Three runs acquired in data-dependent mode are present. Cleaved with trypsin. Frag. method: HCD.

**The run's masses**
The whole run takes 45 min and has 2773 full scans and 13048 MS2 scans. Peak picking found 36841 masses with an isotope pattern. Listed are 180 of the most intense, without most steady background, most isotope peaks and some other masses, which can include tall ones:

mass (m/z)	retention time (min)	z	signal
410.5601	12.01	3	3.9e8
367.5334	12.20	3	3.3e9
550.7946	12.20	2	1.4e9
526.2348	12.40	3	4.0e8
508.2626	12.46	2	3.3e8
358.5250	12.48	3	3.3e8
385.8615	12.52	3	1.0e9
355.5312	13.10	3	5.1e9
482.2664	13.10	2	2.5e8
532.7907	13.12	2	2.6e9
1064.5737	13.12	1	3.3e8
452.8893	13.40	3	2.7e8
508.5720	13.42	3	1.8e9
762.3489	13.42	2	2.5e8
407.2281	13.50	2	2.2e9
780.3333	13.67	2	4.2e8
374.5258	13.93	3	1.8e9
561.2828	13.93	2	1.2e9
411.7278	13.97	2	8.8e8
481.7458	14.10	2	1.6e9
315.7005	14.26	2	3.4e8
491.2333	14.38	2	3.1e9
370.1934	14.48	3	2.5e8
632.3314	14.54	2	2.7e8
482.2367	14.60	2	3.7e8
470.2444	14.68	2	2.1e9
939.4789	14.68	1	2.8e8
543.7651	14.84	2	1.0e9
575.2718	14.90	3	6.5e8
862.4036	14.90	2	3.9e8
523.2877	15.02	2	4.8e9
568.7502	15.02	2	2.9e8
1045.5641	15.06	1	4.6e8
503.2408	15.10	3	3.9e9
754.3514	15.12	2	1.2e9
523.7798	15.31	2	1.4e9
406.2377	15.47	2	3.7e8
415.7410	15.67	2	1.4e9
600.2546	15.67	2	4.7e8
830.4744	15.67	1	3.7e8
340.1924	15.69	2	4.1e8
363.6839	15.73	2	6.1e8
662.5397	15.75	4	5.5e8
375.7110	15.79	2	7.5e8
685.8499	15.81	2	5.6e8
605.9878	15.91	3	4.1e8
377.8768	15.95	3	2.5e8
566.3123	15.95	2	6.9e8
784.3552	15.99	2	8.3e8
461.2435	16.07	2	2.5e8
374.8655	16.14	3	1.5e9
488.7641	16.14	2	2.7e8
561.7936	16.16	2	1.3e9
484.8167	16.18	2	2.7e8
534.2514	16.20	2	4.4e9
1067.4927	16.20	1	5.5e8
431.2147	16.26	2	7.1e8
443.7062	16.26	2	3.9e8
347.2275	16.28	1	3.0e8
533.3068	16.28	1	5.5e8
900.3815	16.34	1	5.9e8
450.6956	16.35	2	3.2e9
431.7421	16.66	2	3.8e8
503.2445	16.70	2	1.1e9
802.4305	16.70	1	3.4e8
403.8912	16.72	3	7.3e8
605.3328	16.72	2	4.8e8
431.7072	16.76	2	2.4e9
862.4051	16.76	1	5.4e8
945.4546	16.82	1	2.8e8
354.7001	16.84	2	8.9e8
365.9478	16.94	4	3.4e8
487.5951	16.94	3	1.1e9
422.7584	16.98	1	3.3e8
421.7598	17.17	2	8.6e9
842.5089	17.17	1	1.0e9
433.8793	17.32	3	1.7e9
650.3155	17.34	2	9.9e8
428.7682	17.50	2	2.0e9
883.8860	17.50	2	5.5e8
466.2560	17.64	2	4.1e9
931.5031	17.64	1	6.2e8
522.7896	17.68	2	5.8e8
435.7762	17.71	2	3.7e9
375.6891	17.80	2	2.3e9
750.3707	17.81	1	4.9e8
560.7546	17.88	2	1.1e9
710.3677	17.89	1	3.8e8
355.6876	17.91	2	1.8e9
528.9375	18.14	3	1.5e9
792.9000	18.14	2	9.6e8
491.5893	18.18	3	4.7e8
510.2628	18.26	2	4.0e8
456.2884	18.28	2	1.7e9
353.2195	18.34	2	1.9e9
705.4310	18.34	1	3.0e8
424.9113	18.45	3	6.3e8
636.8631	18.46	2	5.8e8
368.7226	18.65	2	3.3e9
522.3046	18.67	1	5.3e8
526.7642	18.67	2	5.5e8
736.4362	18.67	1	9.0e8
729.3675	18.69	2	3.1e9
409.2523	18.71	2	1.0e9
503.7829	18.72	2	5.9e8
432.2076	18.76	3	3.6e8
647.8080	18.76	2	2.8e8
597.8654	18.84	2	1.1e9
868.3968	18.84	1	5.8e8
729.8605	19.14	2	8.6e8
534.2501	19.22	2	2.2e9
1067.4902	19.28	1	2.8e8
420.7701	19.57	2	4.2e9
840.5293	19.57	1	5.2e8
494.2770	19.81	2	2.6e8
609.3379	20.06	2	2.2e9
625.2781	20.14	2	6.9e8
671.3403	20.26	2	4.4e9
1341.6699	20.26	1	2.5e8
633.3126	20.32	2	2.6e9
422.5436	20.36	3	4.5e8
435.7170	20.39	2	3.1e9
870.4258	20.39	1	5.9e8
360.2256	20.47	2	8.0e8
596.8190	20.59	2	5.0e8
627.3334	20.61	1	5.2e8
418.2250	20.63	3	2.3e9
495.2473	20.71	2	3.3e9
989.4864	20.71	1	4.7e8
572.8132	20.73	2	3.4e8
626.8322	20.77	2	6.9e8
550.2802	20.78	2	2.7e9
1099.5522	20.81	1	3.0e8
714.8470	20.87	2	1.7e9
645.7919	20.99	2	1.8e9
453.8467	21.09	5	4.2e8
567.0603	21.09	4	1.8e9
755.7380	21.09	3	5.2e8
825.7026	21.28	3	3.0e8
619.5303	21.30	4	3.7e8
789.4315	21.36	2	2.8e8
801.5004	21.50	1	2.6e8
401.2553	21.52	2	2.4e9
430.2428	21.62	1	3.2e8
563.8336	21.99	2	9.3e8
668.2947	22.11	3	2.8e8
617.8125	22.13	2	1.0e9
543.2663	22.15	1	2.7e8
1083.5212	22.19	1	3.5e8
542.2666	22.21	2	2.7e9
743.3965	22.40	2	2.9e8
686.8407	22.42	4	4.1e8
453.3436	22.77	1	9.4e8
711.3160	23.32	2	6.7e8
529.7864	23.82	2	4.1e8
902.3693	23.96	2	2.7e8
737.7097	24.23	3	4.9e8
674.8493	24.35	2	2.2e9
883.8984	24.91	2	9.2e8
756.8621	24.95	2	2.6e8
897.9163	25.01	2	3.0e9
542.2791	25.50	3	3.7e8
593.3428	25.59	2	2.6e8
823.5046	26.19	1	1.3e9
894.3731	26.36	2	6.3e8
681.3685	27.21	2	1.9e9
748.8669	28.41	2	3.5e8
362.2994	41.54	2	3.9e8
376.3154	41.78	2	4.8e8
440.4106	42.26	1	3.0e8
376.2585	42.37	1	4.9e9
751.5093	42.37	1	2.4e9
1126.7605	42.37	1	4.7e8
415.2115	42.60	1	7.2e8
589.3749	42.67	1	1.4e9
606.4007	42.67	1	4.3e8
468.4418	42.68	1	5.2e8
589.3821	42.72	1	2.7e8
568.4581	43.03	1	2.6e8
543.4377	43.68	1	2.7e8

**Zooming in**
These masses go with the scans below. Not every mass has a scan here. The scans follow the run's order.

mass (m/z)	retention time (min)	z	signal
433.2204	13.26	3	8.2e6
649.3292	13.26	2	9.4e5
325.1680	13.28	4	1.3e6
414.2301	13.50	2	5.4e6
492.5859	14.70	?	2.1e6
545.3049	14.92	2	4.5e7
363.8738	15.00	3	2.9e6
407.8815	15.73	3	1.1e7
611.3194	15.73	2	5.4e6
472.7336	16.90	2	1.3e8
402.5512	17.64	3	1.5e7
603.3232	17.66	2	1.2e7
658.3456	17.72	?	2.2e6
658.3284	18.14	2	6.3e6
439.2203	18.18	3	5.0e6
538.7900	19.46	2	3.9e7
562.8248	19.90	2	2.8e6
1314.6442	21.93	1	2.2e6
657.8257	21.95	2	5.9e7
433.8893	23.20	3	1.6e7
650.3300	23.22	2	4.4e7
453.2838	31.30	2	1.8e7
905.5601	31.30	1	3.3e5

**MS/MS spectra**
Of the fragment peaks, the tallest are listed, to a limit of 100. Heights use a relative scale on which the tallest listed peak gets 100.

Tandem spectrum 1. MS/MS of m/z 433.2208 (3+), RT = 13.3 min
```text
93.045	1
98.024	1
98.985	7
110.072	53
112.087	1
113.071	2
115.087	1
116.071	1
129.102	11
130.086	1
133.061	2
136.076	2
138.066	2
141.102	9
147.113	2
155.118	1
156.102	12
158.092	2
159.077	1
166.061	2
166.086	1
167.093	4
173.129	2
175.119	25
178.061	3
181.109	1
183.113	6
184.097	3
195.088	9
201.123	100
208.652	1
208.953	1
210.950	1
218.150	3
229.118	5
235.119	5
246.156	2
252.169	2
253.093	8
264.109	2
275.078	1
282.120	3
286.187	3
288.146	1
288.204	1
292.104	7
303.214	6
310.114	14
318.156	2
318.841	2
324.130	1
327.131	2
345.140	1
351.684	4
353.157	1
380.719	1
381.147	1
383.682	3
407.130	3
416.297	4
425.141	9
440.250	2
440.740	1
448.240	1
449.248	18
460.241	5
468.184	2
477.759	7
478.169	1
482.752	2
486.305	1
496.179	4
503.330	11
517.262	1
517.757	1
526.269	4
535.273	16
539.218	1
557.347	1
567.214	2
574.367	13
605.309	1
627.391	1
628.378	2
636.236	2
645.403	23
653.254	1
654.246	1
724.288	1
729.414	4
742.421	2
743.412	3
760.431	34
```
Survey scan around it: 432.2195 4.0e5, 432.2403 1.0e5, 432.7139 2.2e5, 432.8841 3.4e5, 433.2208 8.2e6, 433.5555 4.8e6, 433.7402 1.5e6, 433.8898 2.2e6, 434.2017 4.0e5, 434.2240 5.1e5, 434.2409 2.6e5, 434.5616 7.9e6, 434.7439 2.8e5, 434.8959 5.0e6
Interpreted peaks: 175.119 is y1; 303.214 is y2; 416.297 is y3; 208.652 is y3²⁺; 503.330 is y4; 252.169 is y4²⁺; 574.367 is y5; 645.403 is y6; 760.431 is y7; 380.719 is y7²⁺; 449.248 is y8²⁺; 477.759 is y9²⁺; 318.841 is y9³⁺; 535.273 is y10²⁺; 229.118 is b2; 653.254 is b6; 327.131 is b6²⁺; 724.288 is b7; 158.092 is y1-NH3; 286.187 is y2-NH3; 486.305 is y4-NH3; 627.391 is y6-H2O; 628.378 is y6-NH3; 742.421 is y7-H2O; 440.740 is y8-NH3²⁺; 526.269 is y10-H2O²⁺; 201.123 is a2; 159.077 is int. AS; 167.093 is int. GH-CO; 195.088 is int. GH; 253.093 is int. HD; 310.114 is int. DGH; 324.130 is int. HDA; 345.140 is int. DAAS; 425.141 is int. DGHD; 110.072 is imm H; 112.087 is imm R-NH3
First choice: DIDGHDAASIKR
Match probability: 0.99

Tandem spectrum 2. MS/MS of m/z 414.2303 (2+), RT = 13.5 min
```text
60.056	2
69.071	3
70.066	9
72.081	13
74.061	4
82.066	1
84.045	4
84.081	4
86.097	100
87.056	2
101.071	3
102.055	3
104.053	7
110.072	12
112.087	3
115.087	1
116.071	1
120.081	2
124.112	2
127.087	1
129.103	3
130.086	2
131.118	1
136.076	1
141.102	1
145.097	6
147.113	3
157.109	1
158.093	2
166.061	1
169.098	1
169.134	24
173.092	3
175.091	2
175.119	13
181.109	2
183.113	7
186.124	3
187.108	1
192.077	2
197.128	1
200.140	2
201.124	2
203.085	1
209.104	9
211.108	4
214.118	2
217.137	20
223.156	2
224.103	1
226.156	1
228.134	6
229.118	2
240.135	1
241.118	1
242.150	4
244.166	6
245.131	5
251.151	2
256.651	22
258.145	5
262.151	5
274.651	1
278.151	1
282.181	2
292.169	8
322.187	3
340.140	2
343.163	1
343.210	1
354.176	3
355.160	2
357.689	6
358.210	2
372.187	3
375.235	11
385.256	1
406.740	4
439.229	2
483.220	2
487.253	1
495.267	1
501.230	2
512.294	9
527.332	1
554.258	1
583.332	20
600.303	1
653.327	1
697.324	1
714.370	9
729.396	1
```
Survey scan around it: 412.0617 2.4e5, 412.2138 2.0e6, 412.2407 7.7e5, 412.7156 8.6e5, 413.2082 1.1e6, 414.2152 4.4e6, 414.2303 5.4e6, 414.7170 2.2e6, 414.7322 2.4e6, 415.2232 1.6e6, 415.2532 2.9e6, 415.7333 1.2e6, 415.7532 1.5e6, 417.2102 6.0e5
Interpreted peaks: 175.119 is y1; 262.151 is y2; 375.235 is y3; 512.294 is y4; 256.651 is y4²⁺; 583.332 is y5; 292.169 is y5²⁺; 714.370 is y6; 357.689 is y6²⁺; 245.131 is b2; 157.109 is y1-H2O; 158.093 is y1-NH3; 358.210 is y3-NH3; 495.267 is y4-NH3; 217.137 is a2; 175.091 is int. MA-CO; 181.109 is int. AH-CO; 183.113 is int. LS-H2O; 201.124 is int. LS; 203.085 is int. MA; 209.104 is int. AH; 223.156 is int. HL-CO; 251.151 is int. HL; 322.187 is int. AHL; 86.097 is imm L/I; 104.053 is imm M; 110.072 is imm H; 112.087 is imm R-NH3
First choice: IMAHLSR
Match probability: 0.99

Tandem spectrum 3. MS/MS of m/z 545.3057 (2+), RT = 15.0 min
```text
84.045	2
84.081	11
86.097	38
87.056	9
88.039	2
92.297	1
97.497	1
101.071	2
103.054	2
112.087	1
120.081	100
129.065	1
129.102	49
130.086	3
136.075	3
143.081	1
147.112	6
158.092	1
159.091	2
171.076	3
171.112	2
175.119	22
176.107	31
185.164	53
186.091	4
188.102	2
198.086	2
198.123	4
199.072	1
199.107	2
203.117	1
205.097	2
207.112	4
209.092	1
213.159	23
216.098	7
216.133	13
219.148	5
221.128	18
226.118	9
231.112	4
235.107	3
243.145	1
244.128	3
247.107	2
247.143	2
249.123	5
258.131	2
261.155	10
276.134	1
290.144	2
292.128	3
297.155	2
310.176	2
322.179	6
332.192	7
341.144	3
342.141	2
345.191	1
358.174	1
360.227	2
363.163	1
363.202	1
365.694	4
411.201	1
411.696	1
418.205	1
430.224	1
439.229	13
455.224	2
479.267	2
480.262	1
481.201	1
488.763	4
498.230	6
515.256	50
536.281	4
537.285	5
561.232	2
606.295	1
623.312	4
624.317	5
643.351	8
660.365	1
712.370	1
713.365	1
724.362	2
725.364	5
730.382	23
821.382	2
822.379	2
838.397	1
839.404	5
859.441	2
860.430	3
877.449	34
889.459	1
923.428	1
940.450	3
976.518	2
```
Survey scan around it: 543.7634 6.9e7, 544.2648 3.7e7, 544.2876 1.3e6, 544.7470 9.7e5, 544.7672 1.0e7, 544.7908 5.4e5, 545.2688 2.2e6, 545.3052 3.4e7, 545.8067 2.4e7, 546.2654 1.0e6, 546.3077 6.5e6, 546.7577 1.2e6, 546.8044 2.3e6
Interpreted peaks: 175.119 is y1; 290.144 is y2; 418.205 is y3; 515.256 is y4; 258.131 is y4²⁺; 643.351 is y5; 322.179 is y5²⁺; 730.382 is y6; 365.694 is y6²⁺; 877.449 is y7; 439.229 is y7²⁺; 976.518 is y8; 488.763 is y8²⁺; 213.159 is b2; 360.227 is b3; 158.092 is y1-NH3; 498.230 is y4-NH3; 712.370 is y6-H2O; 859.441 is y7-H2O; 860.430 is y7-NH3; 430.224 is y7-H2O²⁺; 185.164 is a2; 198.123 is int. PQ-CO; 207.112 is int. FS-CO; 216.133 is int. SK; 219.148 is int. VF-CO; 226.118 is int. PQ; 235.107 is int. FS; 247.143 is int. VF; 341.144 is int. PQD; 345.191 is int. FSK-H2O; 363.202 is int. FSK; 84.045 is imm Q-NH3; 84.081 is imm K-NH3; 86.097 is imm L/I; 88.039 is imm D; 101.071 is imm Q; 112.087 is imm R-NH3; 120.081 is imm F
First choice: LVFSKPQDR
Match probability: 0.99
Another precursor seems to contribute: FTNTSGFANK, 2+, precursor 543.76. Ions: 147.112 is y1; 249.123 is b2; 261.155 is y2; 332.192 is y3; 363.163 is b3; 536.281 is y5; 623.312 is y6; 724.362 is y7; 838.397 is y8

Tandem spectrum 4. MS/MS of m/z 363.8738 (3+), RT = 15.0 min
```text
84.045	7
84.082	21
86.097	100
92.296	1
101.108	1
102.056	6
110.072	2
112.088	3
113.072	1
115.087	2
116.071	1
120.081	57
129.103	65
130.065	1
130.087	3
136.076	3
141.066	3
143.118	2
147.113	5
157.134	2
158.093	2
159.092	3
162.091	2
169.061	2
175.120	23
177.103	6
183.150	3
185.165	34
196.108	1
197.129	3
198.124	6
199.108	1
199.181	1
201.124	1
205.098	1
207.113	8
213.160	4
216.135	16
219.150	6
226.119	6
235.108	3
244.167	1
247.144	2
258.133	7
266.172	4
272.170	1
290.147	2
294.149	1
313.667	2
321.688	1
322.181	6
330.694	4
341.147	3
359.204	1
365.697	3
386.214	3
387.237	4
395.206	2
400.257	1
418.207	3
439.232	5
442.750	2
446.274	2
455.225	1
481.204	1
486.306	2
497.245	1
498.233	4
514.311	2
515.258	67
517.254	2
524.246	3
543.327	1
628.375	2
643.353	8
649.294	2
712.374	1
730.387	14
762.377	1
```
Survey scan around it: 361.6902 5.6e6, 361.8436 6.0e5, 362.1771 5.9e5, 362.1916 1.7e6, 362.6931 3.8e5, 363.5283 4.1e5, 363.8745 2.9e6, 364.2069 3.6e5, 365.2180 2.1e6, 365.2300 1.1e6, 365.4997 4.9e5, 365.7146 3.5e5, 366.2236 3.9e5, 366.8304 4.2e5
Same neutral mass as scan 3, in a different charge state and at about the same time. Recurring here: scan 3's y3, y4, y4²⁺, y5, y5²⁺, y6, y6²⁺ and y7²⁺.
Interpreted peaks: 175.120 is y1; 290.147 is y2; 418.207 is y3; 515.258 is y4; 258.133 is y4²⁺; 643.353 is y5; 322.181 is y5²⁺; 730.387 is y6; 365.697 is y6²⁺; 439.232 is y7²⁺; 213.160 is b2; 158.093 is y1-NH3; 497.245 is y4-H2O; 498.233 is y4-NH3; 313.667 is y5-NH3²⁺; 712.374 is y6-H2O; 185.165 is a2; 198.124 is int. PQ-CO; 207.113 is int. FS-CO; 216.135 is int. SK; 219.150 is int. VF-CO; 226.119 is int. PQ; 235.108 is int. FS; 247.144 is int. VF; 341.147 is int. PQD; 84.045 is imm Q-NH3; 84.082 is imm K-NH3; 86.097 is imm L/I; 101.108 is imm K; 112.088 is imm R-NH3; 120.081 is imm F
First choice: LVFSKPQDR
Match probability: 0.99

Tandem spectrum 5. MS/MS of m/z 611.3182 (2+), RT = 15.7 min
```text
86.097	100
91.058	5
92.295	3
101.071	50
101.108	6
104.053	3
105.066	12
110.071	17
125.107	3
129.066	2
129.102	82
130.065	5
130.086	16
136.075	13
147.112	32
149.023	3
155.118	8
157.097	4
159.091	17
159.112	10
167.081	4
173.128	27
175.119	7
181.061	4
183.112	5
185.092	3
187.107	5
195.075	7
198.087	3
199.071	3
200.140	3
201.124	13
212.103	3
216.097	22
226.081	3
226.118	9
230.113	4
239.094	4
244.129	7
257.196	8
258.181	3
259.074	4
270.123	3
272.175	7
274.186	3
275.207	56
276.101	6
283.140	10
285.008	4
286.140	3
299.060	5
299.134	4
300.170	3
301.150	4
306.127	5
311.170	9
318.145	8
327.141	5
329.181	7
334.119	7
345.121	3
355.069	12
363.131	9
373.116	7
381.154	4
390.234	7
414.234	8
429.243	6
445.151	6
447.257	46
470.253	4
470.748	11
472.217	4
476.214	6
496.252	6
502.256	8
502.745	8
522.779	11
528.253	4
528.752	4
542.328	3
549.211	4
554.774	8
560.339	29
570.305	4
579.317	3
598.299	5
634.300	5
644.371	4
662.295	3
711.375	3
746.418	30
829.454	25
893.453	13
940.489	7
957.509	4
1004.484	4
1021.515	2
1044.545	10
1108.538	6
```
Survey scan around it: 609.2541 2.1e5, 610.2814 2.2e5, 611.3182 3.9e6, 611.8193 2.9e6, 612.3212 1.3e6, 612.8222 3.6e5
Interpreted peaks: 147.112 is y1; 275.207 is y2; 390.234 is y3; 447.257 is y4; 560.339 is y5; 746.418 is y6; 893.453 is y7; 1021.515 is y8; 1108.538 is y9; 554.774 is y9²⁺; 201.124 is b2; 329.181 is b3; 476.214 is b4; 662.295 is b5; 129.102 is y1-H2O; 130.086 is y1-NH3; 257.196 is y2-H2O; 258.181 is y2-NH3; 429.243 is y4-H2O; 542.328 is y5-H2O; 829.454 is y7-CH4SO; 957.509 is y8-CH4SO; 1004.484 is y8-NH3; 502.256 is y8-H2O²⁺; 502.745 is y8-NH3²⁺; 1044.545 is y9-CH4SO; 522.779 is y9-CH4SO²⁺; 183.112 is b2-H2O; 311.170 is b3-H2O; 598.299 is b5-CH4SO; 173.128 is a2; 634.300 is a5; 579.317 is prec-CH4SO²⁺; 198.087 is int. SQ-H2O; 216.097 is int. SQ; 244.129 is int. DK; 272.175 is int. WI-CO; 276.101 is int. QM(+15.99); 286.140 is int. IGD; 300.170 is int. WI; 301.150 is int. GDK; 306.127 is int. M(+15.99)W-CO; 334.119 is int. M(+15.99)W; 345.121 is int. SQM(+15.99)-H2O; 363.131 is int. SQM(+15.99); 414.234 is int. IGDK; 472.217 is int. WIGD; 549.211 is int. SQM(+15.99)W; 86.097 is imm L/I; 101.071 is imm Q; 101.108 is imm K; 104.053 is imm M; 159.091 is imm W
First choice: LSQM(+15.99)WIGDKK
Match probability: 0.99

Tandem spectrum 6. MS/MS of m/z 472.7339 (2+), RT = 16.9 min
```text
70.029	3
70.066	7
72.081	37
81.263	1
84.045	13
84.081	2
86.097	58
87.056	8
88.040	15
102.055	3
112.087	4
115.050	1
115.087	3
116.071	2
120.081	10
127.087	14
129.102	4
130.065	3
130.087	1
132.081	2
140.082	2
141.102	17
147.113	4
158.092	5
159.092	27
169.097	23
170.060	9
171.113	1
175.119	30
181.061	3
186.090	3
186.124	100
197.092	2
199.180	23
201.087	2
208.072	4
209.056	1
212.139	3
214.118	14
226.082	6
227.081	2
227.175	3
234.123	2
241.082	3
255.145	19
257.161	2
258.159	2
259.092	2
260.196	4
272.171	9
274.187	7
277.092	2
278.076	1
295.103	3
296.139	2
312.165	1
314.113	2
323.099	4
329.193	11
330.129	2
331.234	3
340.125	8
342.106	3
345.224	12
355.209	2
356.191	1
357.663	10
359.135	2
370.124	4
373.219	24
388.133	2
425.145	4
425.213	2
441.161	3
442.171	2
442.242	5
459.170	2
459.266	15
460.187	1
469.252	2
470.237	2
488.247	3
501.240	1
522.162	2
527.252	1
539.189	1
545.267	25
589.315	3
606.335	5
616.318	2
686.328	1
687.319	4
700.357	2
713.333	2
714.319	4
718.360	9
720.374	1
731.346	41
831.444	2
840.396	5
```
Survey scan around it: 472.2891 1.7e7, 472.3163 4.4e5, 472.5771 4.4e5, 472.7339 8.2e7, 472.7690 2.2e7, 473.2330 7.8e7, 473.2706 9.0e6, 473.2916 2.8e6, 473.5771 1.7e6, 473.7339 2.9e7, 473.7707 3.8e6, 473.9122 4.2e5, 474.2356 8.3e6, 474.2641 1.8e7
Interpreted peaks: 175.119 is y1; 272.171 is y2; 373.219 is y3; 488.247 is y4; 545.267 is y5; 731.346 is y6; 214.118 is b2; 158.092 is y1-NH3; 255.145 is y2-NH3; 355.209 is y3-H2O; 356.191 is y3-NH3; 470.237 is y4-H2O; 527.252 is y5-H2O; 713.333 is y6-H2O; 714.319 is y6-NH3; 357.663 is y6-NH3²⁺; 197.092 is b2-NH3; 87.056 is a1; 186.124 is a2; 359.135 is int. WGD; 70.066 is imm P; 72.081 is imm V; 88.040 is imm D; 112.087 is imm R-NH3; 159.092 is imm W
First choice: NVWGDTPR
Match probability: 0.99

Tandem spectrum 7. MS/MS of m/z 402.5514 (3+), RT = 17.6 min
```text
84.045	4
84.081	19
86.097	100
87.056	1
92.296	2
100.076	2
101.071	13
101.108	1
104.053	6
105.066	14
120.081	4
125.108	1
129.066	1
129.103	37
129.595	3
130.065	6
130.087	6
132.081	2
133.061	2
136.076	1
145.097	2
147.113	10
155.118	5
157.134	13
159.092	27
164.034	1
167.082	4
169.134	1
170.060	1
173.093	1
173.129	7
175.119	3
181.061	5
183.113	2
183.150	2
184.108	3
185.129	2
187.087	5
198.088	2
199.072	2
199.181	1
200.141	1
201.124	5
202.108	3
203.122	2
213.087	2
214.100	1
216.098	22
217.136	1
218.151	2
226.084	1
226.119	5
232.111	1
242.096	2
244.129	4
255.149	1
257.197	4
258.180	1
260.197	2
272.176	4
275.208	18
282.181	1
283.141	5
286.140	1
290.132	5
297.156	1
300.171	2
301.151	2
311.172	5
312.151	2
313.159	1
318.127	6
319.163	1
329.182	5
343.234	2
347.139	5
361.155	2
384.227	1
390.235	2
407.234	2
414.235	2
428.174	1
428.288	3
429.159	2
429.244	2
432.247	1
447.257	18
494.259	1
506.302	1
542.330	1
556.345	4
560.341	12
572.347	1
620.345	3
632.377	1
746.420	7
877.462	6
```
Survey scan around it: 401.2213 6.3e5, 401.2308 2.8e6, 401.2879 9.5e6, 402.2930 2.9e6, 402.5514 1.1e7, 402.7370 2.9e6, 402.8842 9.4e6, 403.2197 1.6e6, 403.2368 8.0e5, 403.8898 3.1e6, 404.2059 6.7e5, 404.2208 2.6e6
Compared with scan 5, this peptide measures about 15.99 Da lighter. Shared peaks include scan 5's b2, b3, y1, y2, y3, y4, y5 and y6. Moved by the same mass: that scan's y7 to 877.462.
Interpreted peaks: 147.113 is y1; 275.208 is y2; 390.235 is y3; 447.257 is y4; 560.341 is y5; 746.420 is y6; 877.462 is y7; 201.124 is b2; 329.182 is b3; 129.103 is y1-H2O; 130.087 is y1-NH3; 257.197 is y2-H2O; 258.180 is y2-NH3; 129.595 is y2-NH3²⁺; 429.244 is y4-H2O; 542.330 is y5-H2O; 494.259 is y8-H2O²⁺; 183.113 is b2-H2O; 311.172 is b3-H2O; 173.129 is a2; 198.088 is int. SQ-H2O; 216.098 is int. SQ; 244.129 is int. DK; 272.176 is int. WI-CO; 286.140 is int. IGD; 290.132 is int. MW-CO; 300.171 is int. WI; 301.151 is int. GDK; 318.127 is int. MW; 347.139 is int. SQM; 414.235 is int. IGDK; 84.045 is imm Q-NH3; 84.081 is imm K-NH3; 86.097 is imm L/I; 101.071 is imm Q; 101.108 is imm K; 104.053 is imm M; 159.092 is imm W
First choice: LSQMWIGDKK
Match probability: 0.99

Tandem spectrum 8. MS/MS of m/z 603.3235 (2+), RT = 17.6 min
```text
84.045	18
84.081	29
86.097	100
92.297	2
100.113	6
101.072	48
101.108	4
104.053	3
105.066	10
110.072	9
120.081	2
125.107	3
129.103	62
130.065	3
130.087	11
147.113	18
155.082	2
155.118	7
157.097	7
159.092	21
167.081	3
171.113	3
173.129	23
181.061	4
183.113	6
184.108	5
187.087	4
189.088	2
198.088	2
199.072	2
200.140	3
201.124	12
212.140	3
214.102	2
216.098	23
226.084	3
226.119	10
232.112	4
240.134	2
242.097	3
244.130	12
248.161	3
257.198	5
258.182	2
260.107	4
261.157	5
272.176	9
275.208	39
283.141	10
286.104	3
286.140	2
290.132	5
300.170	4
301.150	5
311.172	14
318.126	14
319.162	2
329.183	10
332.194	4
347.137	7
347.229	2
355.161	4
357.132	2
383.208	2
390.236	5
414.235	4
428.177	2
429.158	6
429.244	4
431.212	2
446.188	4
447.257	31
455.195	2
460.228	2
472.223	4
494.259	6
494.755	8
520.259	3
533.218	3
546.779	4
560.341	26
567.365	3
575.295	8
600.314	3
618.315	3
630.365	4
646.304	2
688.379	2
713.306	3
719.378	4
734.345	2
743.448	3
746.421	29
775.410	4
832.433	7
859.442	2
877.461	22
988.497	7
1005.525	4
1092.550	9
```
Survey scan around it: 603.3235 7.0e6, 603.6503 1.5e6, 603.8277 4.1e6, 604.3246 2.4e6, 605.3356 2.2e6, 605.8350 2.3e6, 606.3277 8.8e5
Same neutral mass as scan 7, in a different charge state and at about the same time. Shared peaks include scan 7's b3, y1, y2, y3, y4, y5, y6 and y7.
Interpreted peaks: 147.113 is y1; 275.208 is y2; 390.236 is y3; 447.257 is y4; 560.341 is y5; 746.421 is y6; 877.461 is y7; 1005.525 is y8; 1092.550 is y9; 546.779 is y9²⁺; 201.124 is b2; 329.183 is b3; 646.304 is b5; 129.103 is y1-H2O; 130.087 is y1-NH3; 257.198 is y2-H2O; 258.182 is y2-NH3; 429.244 is y4-H2O; 988.497 is y8-NH3; 494.259 is y8-H2O²⁺; 494.755 is y8-NH3²⁺; 183.113 is b2-H2O; 311.172 is b3-H2O; 173.129 is a2; 171.113 is int. IG; 198.088 is int. SQ-H2O; 216.098 is int. SQ; 232.112 is int. QM-CO; 244.130 is int. DK; 260.107 is int. QM; 272.176 is int. WI-CO; 286.140 is int. IGD; 290.132 is int. MW-CO; 300.170 is int. WI; 301.150 is int. GDK; 318.126 is int. MW; 347.137 is int. SQM; 414.235 is int. IGDK; 431.212 is int. MWI; 446.188 is int. QMW; 472.223 is int. WIGD; 533.218 is int. SQMW; 84.045 is imm Q-NH3; 84.081 is imm K-NH3; 86.097 is imm L/I; 101.072 is imm Q; 101.108 is imm K; 104.053 is imm M; 159.092 is imm W
First choice: LSQMWIGDKK
Match probability: 0.99

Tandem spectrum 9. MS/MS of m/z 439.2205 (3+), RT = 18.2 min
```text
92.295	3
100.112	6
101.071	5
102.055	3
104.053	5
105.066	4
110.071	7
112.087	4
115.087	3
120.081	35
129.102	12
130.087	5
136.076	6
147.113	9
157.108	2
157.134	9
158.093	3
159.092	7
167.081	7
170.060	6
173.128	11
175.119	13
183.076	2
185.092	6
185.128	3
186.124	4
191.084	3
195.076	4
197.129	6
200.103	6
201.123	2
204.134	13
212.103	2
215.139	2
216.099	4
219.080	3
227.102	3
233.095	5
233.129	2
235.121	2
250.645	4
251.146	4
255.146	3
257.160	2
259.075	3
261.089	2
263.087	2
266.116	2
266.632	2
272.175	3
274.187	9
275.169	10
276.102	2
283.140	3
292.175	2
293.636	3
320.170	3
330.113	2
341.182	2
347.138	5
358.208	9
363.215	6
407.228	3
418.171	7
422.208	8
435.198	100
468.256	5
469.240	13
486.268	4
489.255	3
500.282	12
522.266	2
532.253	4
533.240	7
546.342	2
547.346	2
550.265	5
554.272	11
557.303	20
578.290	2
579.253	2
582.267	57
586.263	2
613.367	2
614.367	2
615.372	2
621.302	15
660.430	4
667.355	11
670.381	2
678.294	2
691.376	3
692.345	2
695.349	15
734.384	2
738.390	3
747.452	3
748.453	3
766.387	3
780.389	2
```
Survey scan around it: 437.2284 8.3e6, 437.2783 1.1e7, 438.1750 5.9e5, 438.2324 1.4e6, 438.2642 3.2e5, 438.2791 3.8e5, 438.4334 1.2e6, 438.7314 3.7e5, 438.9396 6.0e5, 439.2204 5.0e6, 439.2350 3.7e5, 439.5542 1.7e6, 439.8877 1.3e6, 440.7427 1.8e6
Interpreted peaks: 147.113 is y1; 204.134 is y2; 275.169 is y3; 422.208 is y4; 550.265 is y5; 621.302 is y6; 734.384 is y7; 320.170 is b2; 435.198 is b3; 582.267 is b4; 695.349 is b5; 766.387 is b6; 129.102 is y1-H2O; 130.087 is y1-NH3; 186.124 is y2-H2O; 257.160 is y3-H2O; 358.208 is y4-CH4SO; 486.268 is y5-CH4SO; 533.240 is y5-NH3; 557.303 is y6-CH4SO; 418.171 is b3-NH3; 292.175 is a2; 554.272 is a4; 667.355 is a5; 738.390 is a6; 157.134 is int. LA-CO; 185.128 is int. LA; 191.084 is int. M(+15.99)A-CO; 200.103 is int. AQ; 219.080 is int. M(+15.99)A; 276.102 is int. QM(+15.99); 347.138 is int. AQM(+15.99); 101.071 is imm Q; 104.053 is imm M; 112.087 is imm R-NH3; 120.081 is imm F; 136.076 is imm Y
First choice: RYDFLAQM(+15.99)AGK
Match probability: 0.99

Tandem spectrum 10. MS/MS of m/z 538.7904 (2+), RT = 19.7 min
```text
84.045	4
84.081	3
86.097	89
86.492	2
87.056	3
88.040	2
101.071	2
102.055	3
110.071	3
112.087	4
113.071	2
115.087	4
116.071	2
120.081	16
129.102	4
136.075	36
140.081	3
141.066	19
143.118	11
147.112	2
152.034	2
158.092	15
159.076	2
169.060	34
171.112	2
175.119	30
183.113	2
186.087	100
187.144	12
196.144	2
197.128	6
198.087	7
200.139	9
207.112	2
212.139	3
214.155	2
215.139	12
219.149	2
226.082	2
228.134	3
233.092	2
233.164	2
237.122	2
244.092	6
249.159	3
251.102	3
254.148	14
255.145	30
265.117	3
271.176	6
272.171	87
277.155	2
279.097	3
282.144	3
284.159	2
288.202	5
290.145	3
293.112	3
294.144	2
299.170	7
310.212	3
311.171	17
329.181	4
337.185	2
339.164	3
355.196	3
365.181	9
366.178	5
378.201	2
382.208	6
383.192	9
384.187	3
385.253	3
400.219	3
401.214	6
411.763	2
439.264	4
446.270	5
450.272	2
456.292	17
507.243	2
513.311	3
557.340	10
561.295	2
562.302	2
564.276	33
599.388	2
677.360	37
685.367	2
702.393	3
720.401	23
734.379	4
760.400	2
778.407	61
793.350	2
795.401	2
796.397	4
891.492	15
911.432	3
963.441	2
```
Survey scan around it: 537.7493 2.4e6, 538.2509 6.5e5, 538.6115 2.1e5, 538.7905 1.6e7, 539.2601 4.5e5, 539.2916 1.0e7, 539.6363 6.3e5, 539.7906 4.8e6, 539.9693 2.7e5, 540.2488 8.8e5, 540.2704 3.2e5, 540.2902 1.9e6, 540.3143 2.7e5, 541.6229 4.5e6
Interpreted peaks: 175.119 is y1; 272.171 is y2; 401.214 is y3; 564.276 is y4; 677.360 is y5; 778.407 is y6; 891.492 is y7; 186.087 is b2; 299.170 is b3; 400.219 is b4; 255.145 is y2-NH3; 384.187 is y3-NH3; 760.400 is y6-H2O; 169.060 is b2-NH3; 282.144 is b3-NH3; 382.208 is b4-H2O; 383.192 is b4-NH3; 158.092 is a2; 271.176 is a3; 187.144 is int. IT-CO; 197.128 is int. IT-H2O; 200.139 is int. NI-CO; 215.139 is int. IT; 228.134 is int. NI; 249.159 is int. LY-CO; 265.117 is int. YE-CO; 277.155 is int. LY; 293.112 is int. YE; 311.171 is int. NIT-H2O; 329.181 is int. NIT; 378.201 is int. TLY; 507.243 is int. TLYE; 84.045 is imm E-H2O; 86.097 is imm L/I; 87.056 is imm N; 102.055 is imm E; 112.087 is imm R-NH3; 136.075 is imm Y
First choice: ANITLYEPR
Match probability: 0.99
Another precursor seems to contribute: EGGIYTPALR, 2+, precursor 538.79. Ions: 244.092 is b3; 288.202 is y2; 456.292 is y4; 557.340 is y5; 720.401 is y6

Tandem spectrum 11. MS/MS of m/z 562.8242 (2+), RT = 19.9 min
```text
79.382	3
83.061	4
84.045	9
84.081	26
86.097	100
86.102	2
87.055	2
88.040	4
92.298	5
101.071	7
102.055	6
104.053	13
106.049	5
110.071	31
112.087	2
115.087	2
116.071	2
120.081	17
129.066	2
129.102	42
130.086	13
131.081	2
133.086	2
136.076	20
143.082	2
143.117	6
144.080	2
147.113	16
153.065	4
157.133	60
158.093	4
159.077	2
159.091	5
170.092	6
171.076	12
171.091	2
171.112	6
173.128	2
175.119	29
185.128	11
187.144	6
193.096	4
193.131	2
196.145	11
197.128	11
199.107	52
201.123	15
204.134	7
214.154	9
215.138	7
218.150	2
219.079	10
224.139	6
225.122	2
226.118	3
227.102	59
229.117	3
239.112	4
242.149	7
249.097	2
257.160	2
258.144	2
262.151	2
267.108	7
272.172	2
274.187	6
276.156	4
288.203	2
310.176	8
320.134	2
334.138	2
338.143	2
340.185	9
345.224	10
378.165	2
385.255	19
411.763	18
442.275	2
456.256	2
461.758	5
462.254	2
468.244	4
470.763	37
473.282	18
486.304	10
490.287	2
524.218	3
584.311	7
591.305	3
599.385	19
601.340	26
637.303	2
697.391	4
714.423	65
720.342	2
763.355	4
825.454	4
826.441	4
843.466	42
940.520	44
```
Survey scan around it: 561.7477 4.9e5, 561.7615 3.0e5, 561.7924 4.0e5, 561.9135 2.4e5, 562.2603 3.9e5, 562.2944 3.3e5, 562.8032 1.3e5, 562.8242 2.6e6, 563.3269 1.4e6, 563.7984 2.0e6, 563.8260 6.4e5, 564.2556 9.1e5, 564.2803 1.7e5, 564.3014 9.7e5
Interpreted peaks: 175.119 is y1; 274.187 is y2; 345.224 is y3; 473.282 is y4; 601.340 is y5; 714.423 is y6; 843.466 is y7; 940.520 is y8; 470.763 is y8²⁺; 185.128 is b2; 158.093 is y1-NH3; 257.160 is y2-NH3; 456.256 is y4-NH3; 584.311 is y5-NH3; 697.391 is y6-NH3; 825.454 is y7-H2O; 826.441 is y7-NH3; 461.758 is y8-H2O²⁺; 462.254 is y8-NH3²⁺; 157.133 is a2; 143.117 is int. AV-CO; 171.112 is int. AV; 199.107 is int. PE-CO; 214.154 is int. LQ-CO; 227.102 is int. PE; 242.149 is int. LQ; 340.185 is int. IPE; 468.244 is int. PELQ; 84.045 is imm E-H2O; 86.097 is imm L/I; 101.071 is imm Q; 102.055 is imm E; 112.087 is imm R-NH3
First choice: AIPELQQAVR
Match probability: 0.99

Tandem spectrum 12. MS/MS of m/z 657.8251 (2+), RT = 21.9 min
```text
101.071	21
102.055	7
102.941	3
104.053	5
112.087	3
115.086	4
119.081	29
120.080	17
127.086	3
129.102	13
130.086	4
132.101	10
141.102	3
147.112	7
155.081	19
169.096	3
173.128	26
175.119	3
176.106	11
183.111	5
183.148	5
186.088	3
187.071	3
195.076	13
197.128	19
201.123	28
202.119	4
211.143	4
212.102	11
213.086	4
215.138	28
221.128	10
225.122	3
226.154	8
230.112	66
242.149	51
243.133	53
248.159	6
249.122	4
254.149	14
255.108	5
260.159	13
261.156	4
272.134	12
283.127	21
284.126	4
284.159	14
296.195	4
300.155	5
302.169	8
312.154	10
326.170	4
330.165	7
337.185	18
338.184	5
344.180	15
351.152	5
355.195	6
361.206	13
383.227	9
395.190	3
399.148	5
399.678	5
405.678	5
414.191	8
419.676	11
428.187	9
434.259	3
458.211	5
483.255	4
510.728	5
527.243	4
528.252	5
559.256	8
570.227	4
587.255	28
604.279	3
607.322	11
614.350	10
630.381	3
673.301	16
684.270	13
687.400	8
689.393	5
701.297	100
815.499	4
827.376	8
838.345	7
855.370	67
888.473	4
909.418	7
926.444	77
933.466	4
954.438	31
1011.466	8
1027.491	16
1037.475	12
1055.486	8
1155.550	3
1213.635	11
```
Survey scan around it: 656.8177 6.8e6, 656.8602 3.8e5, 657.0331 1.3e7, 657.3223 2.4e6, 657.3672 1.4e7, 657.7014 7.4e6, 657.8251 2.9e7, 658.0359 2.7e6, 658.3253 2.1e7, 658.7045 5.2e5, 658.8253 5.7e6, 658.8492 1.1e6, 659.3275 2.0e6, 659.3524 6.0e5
Interpreted peaks: 132.101 is y1; 260.159 is y2; 361.206 is y3; 614.350 is y6; 272.134 is b2; 458.211 is b3; 587.255 is b4; 701.297 is b5; 351.152 is b5²⁺; 399.678 is b6²⁺; 855.370 is b7; 428.187 is b7²⁺; 954.438 is b8; 1055.486 is b9; 528.252 is b9²⁺; 242.149 is y2-H2O; 243.133 is y2-NH3; 344.180 is y3-NH3; 255.108 is b2-NH3; 570.227 is b4-NH3; 684.270 is b5-NH3; 838.345 is b7-NH3; 419.676 is b7-NH3²⁺; 1037.475 is b9-H2O; 559.256 is a4; 673.301 is a5; 827.376 is a7; 926.444 is a8; 1027.491 is a9; 254.149 is int. PGV; 355.195 is int. PGVT; 483.255 is int. PGVTQ; 101.071 is imm Q; 102.055 is imm E; 112.087 is imm R-NH3
First choice: RDWENPGVTQL
Match probability: 0.99

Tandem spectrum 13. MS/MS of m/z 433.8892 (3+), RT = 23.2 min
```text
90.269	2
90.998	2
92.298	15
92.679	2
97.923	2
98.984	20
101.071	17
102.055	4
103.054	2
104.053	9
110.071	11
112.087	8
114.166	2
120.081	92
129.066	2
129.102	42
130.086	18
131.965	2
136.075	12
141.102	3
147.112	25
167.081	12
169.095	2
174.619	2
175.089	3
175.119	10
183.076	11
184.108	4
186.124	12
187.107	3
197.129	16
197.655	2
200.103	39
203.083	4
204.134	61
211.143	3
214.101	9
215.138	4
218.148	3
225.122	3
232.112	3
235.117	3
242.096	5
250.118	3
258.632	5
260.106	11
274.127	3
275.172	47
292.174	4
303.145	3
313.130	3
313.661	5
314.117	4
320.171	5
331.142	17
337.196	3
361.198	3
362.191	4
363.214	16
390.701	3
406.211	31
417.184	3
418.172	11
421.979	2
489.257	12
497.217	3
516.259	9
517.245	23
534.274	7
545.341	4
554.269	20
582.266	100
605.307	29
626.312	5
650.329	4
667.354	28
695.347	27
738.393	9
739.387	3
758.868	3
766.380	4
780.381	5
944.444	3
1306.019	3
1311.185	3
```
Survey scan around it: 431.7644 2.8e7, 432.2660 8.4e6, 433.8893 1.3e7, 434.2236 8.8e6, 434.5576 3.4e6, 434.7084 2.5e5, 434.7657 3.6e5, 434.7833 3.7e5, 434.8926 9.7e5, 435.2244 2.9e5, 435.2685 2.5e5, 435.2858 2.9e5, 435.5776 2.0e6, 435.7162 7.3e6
Against scan 9, this peptide measures about 15.99 Da lighter. Shared peaks include scan 9's b2, b4, b5, b6, y1, y2 and y3. Moved by the same mass: scan 9's y4 to 406.211, y5 to 534.274, y6 to 605.307.
Interpreted peaks: 147.112 is y1; 204.134 is y2; 275.172 is y3; 406.211 is y4; 534.274 is y5; 605.307 is y6; 320.171 is b2; 582.266 is b4; 695.347 is b5; 766.380 is b6; 129.102 is y1-H2O; 130.086 is y1-NH3; 186.124 is y2-H2O; 187.107 is y2-NH3; 517.245 is y5-NH3; 303.145 is b2-NH3; 417.184 is b3-H2O; 418.172 is b3-NH3; 292.174 is a2; 554.269 is a4; 667.354 is a5; 738.393 is a6; 650.329 is prec²⁺; 129.066 is int. AG; 175.089 is int. MA-CO; 200.103 is int. AQ; 203.083 is int. MA; 232.112 is int. QM-CO; 260.106 is int. QM; 331.142 is int. AQM; 101.071 is imm Q; 104.053 is imm M; 112.087 is imm R-NH3; 120.081 is imm F; 136.075 is imm Y
First choice: RYDFLAQMAGK
Match probability: 0.99

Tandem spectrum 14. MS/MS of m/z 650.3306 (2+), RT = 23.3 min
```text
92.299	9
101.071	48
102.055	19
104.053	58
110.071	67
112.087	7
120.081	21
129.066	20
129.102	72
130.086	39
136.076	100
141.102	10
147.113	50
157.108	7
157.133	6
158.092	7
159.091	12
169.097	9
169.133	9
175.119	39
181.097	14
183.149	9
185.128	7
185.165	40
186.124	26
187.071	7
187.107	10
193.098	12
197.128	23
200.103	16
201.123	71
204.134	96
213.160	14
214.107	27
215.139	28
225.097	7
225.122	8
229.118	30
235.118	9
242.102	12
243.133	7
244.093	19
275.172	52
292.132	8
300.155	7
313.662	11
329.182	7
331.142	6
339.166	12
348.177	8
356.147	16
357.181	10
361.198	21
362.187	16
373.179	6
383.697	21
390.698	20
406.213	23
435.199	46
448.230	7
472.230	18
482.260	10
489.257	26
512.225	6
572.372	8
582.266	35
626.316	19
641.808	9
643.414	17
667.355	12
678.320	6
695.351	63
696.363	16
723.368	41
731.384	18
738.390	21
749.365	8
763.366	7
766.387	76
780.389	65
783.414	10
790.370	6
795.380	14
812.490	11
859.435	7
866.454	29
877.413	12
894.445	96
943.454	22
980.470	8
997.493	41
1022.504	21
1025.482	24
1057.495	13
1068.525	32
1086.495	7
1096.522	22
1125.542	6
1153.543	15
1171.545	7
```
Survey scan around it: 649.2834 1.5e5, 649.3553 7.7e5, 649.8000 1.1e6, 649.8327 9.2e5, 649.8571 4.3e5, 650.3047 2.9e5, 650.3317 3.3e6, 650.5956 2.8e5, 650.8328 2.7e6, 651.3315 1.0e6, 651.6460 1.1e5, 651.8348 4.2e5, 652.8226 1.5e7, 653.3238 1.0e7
The same neutral mass as scan 13, at another charge and at about the same time. The peaks in common include scan 13's b4, b5, b6, y1, y2, y3 and y4.
Interpreted peaks: 147.113 is y1; 204.134 is y2; 275.172 is y3; 406.213 is y4; 435.199 is b3; 582.266 is b4; 695.351 is b5; 348.177 is b5²⁺; 766.387 is b6; 383.697 is b6²⁺; 894.445 is b7; 1025.482 is b8; 1096.522 is b9; 1153.543 is b10; 129.102 is y1-H2O; 130.086 is y1-NH3; 186.124 is y2-H2O; 187.107 is y2-NH3; 1125.542 is y10-H2O; 678.320 is b5-NH3; 749.365 is b6-NH3; 877.413 is b7-NH3; 667.355 is a5; 738.390 is a6; 866.454 is a7; 997.493 is a8; 1068.525 is a9; 331.142 is int. AQM; 101.071 is imm Q; 104.053 is imm M; 112.087 is imm R-NH3; 120.081 is imm F; 136.076 is imm Y
First choice: RYDFLAQMAGK
Match probability: 0.99

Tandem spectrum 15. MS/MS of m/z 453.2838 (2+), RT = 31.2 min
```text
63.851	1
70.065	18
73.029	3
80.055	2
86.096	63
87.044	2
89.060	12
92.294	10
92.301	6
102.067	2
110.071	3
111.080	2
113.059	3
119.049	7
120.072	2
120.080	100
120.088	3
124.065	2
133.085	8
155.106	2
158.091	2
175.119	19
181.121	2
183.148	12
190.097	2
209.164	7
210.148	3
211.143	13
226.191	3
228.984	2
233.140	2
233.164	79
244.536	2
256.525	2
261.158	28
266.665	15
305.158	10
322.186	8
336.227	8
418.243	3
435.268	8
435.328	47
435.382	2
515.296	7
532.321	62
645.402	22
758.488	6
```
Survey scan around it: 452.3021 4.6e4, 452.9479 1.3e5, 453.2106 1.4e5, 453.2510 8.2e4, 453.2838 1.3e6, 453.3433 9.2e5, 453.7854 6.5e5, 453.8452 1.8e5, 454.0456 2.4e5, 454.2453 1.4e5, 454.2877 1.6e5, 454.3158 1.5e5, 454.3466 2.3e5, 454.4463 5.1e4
Interpreted peaks: 175.119 is y1; 322.186 is y2; 435.268 is y3; 532.321 is y4; 266.665 is y4²⁺; 645.402 is y5; 758.488 is y6; 261.158 is b2; 158.091 is y1-NH3; 305.158 is y2-NH3; 418.243 is y3-NH3; 515.296 is y4-NH3; 233.164 is a2; 183.148 is int. LP-CO; 211.143 is int. LP; 70.065 is imm P; 86.096 is imm L/I; 120.080 is imm F
First choice: FLLPLFR
Match probability: 0.99

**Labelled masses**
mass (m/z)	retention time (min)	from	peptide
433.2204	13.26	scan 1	DIDGHDAASIKR
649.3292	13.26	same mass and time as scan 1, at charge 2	DIDGHDAASIKR
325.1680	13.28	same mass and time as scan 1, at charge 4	DIDGHDAASIKR
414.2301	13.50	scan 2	IMAHLSR
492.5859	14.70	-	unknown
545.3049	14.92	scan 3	LVFSKPQDR
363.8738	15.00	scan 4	LVFSKPQDR
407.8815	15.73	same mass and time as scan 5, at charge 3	LSQM(+15.99)WIGDKK
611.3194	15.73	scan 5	LSQM(+15.99)WIGDKK
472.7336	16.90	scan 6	NVWGDTPR
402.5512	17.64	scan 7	LSQMWIGDKK
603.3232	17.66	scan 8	LSQMWIGDKK
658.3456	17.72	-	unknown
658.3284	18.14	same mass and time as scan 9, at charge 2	RYDFLAQM(+15.99)AGK
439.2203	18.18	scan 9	RYDFLAQM(+15.99)AGK
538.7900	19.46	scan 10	ANITLYEPR
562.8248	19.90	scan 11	AIPELQQAVR
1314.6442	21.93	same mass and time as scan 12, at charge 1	RDWENPGVTQL
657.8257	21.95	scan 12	RDWENPGVTQL
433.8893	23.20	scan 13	RYDFLAQMAGK
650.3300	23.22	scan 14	RYDFLAQMAGK
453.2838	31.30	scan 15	FLLPLFR
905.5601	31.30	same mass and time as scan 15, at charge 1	FLLPLFR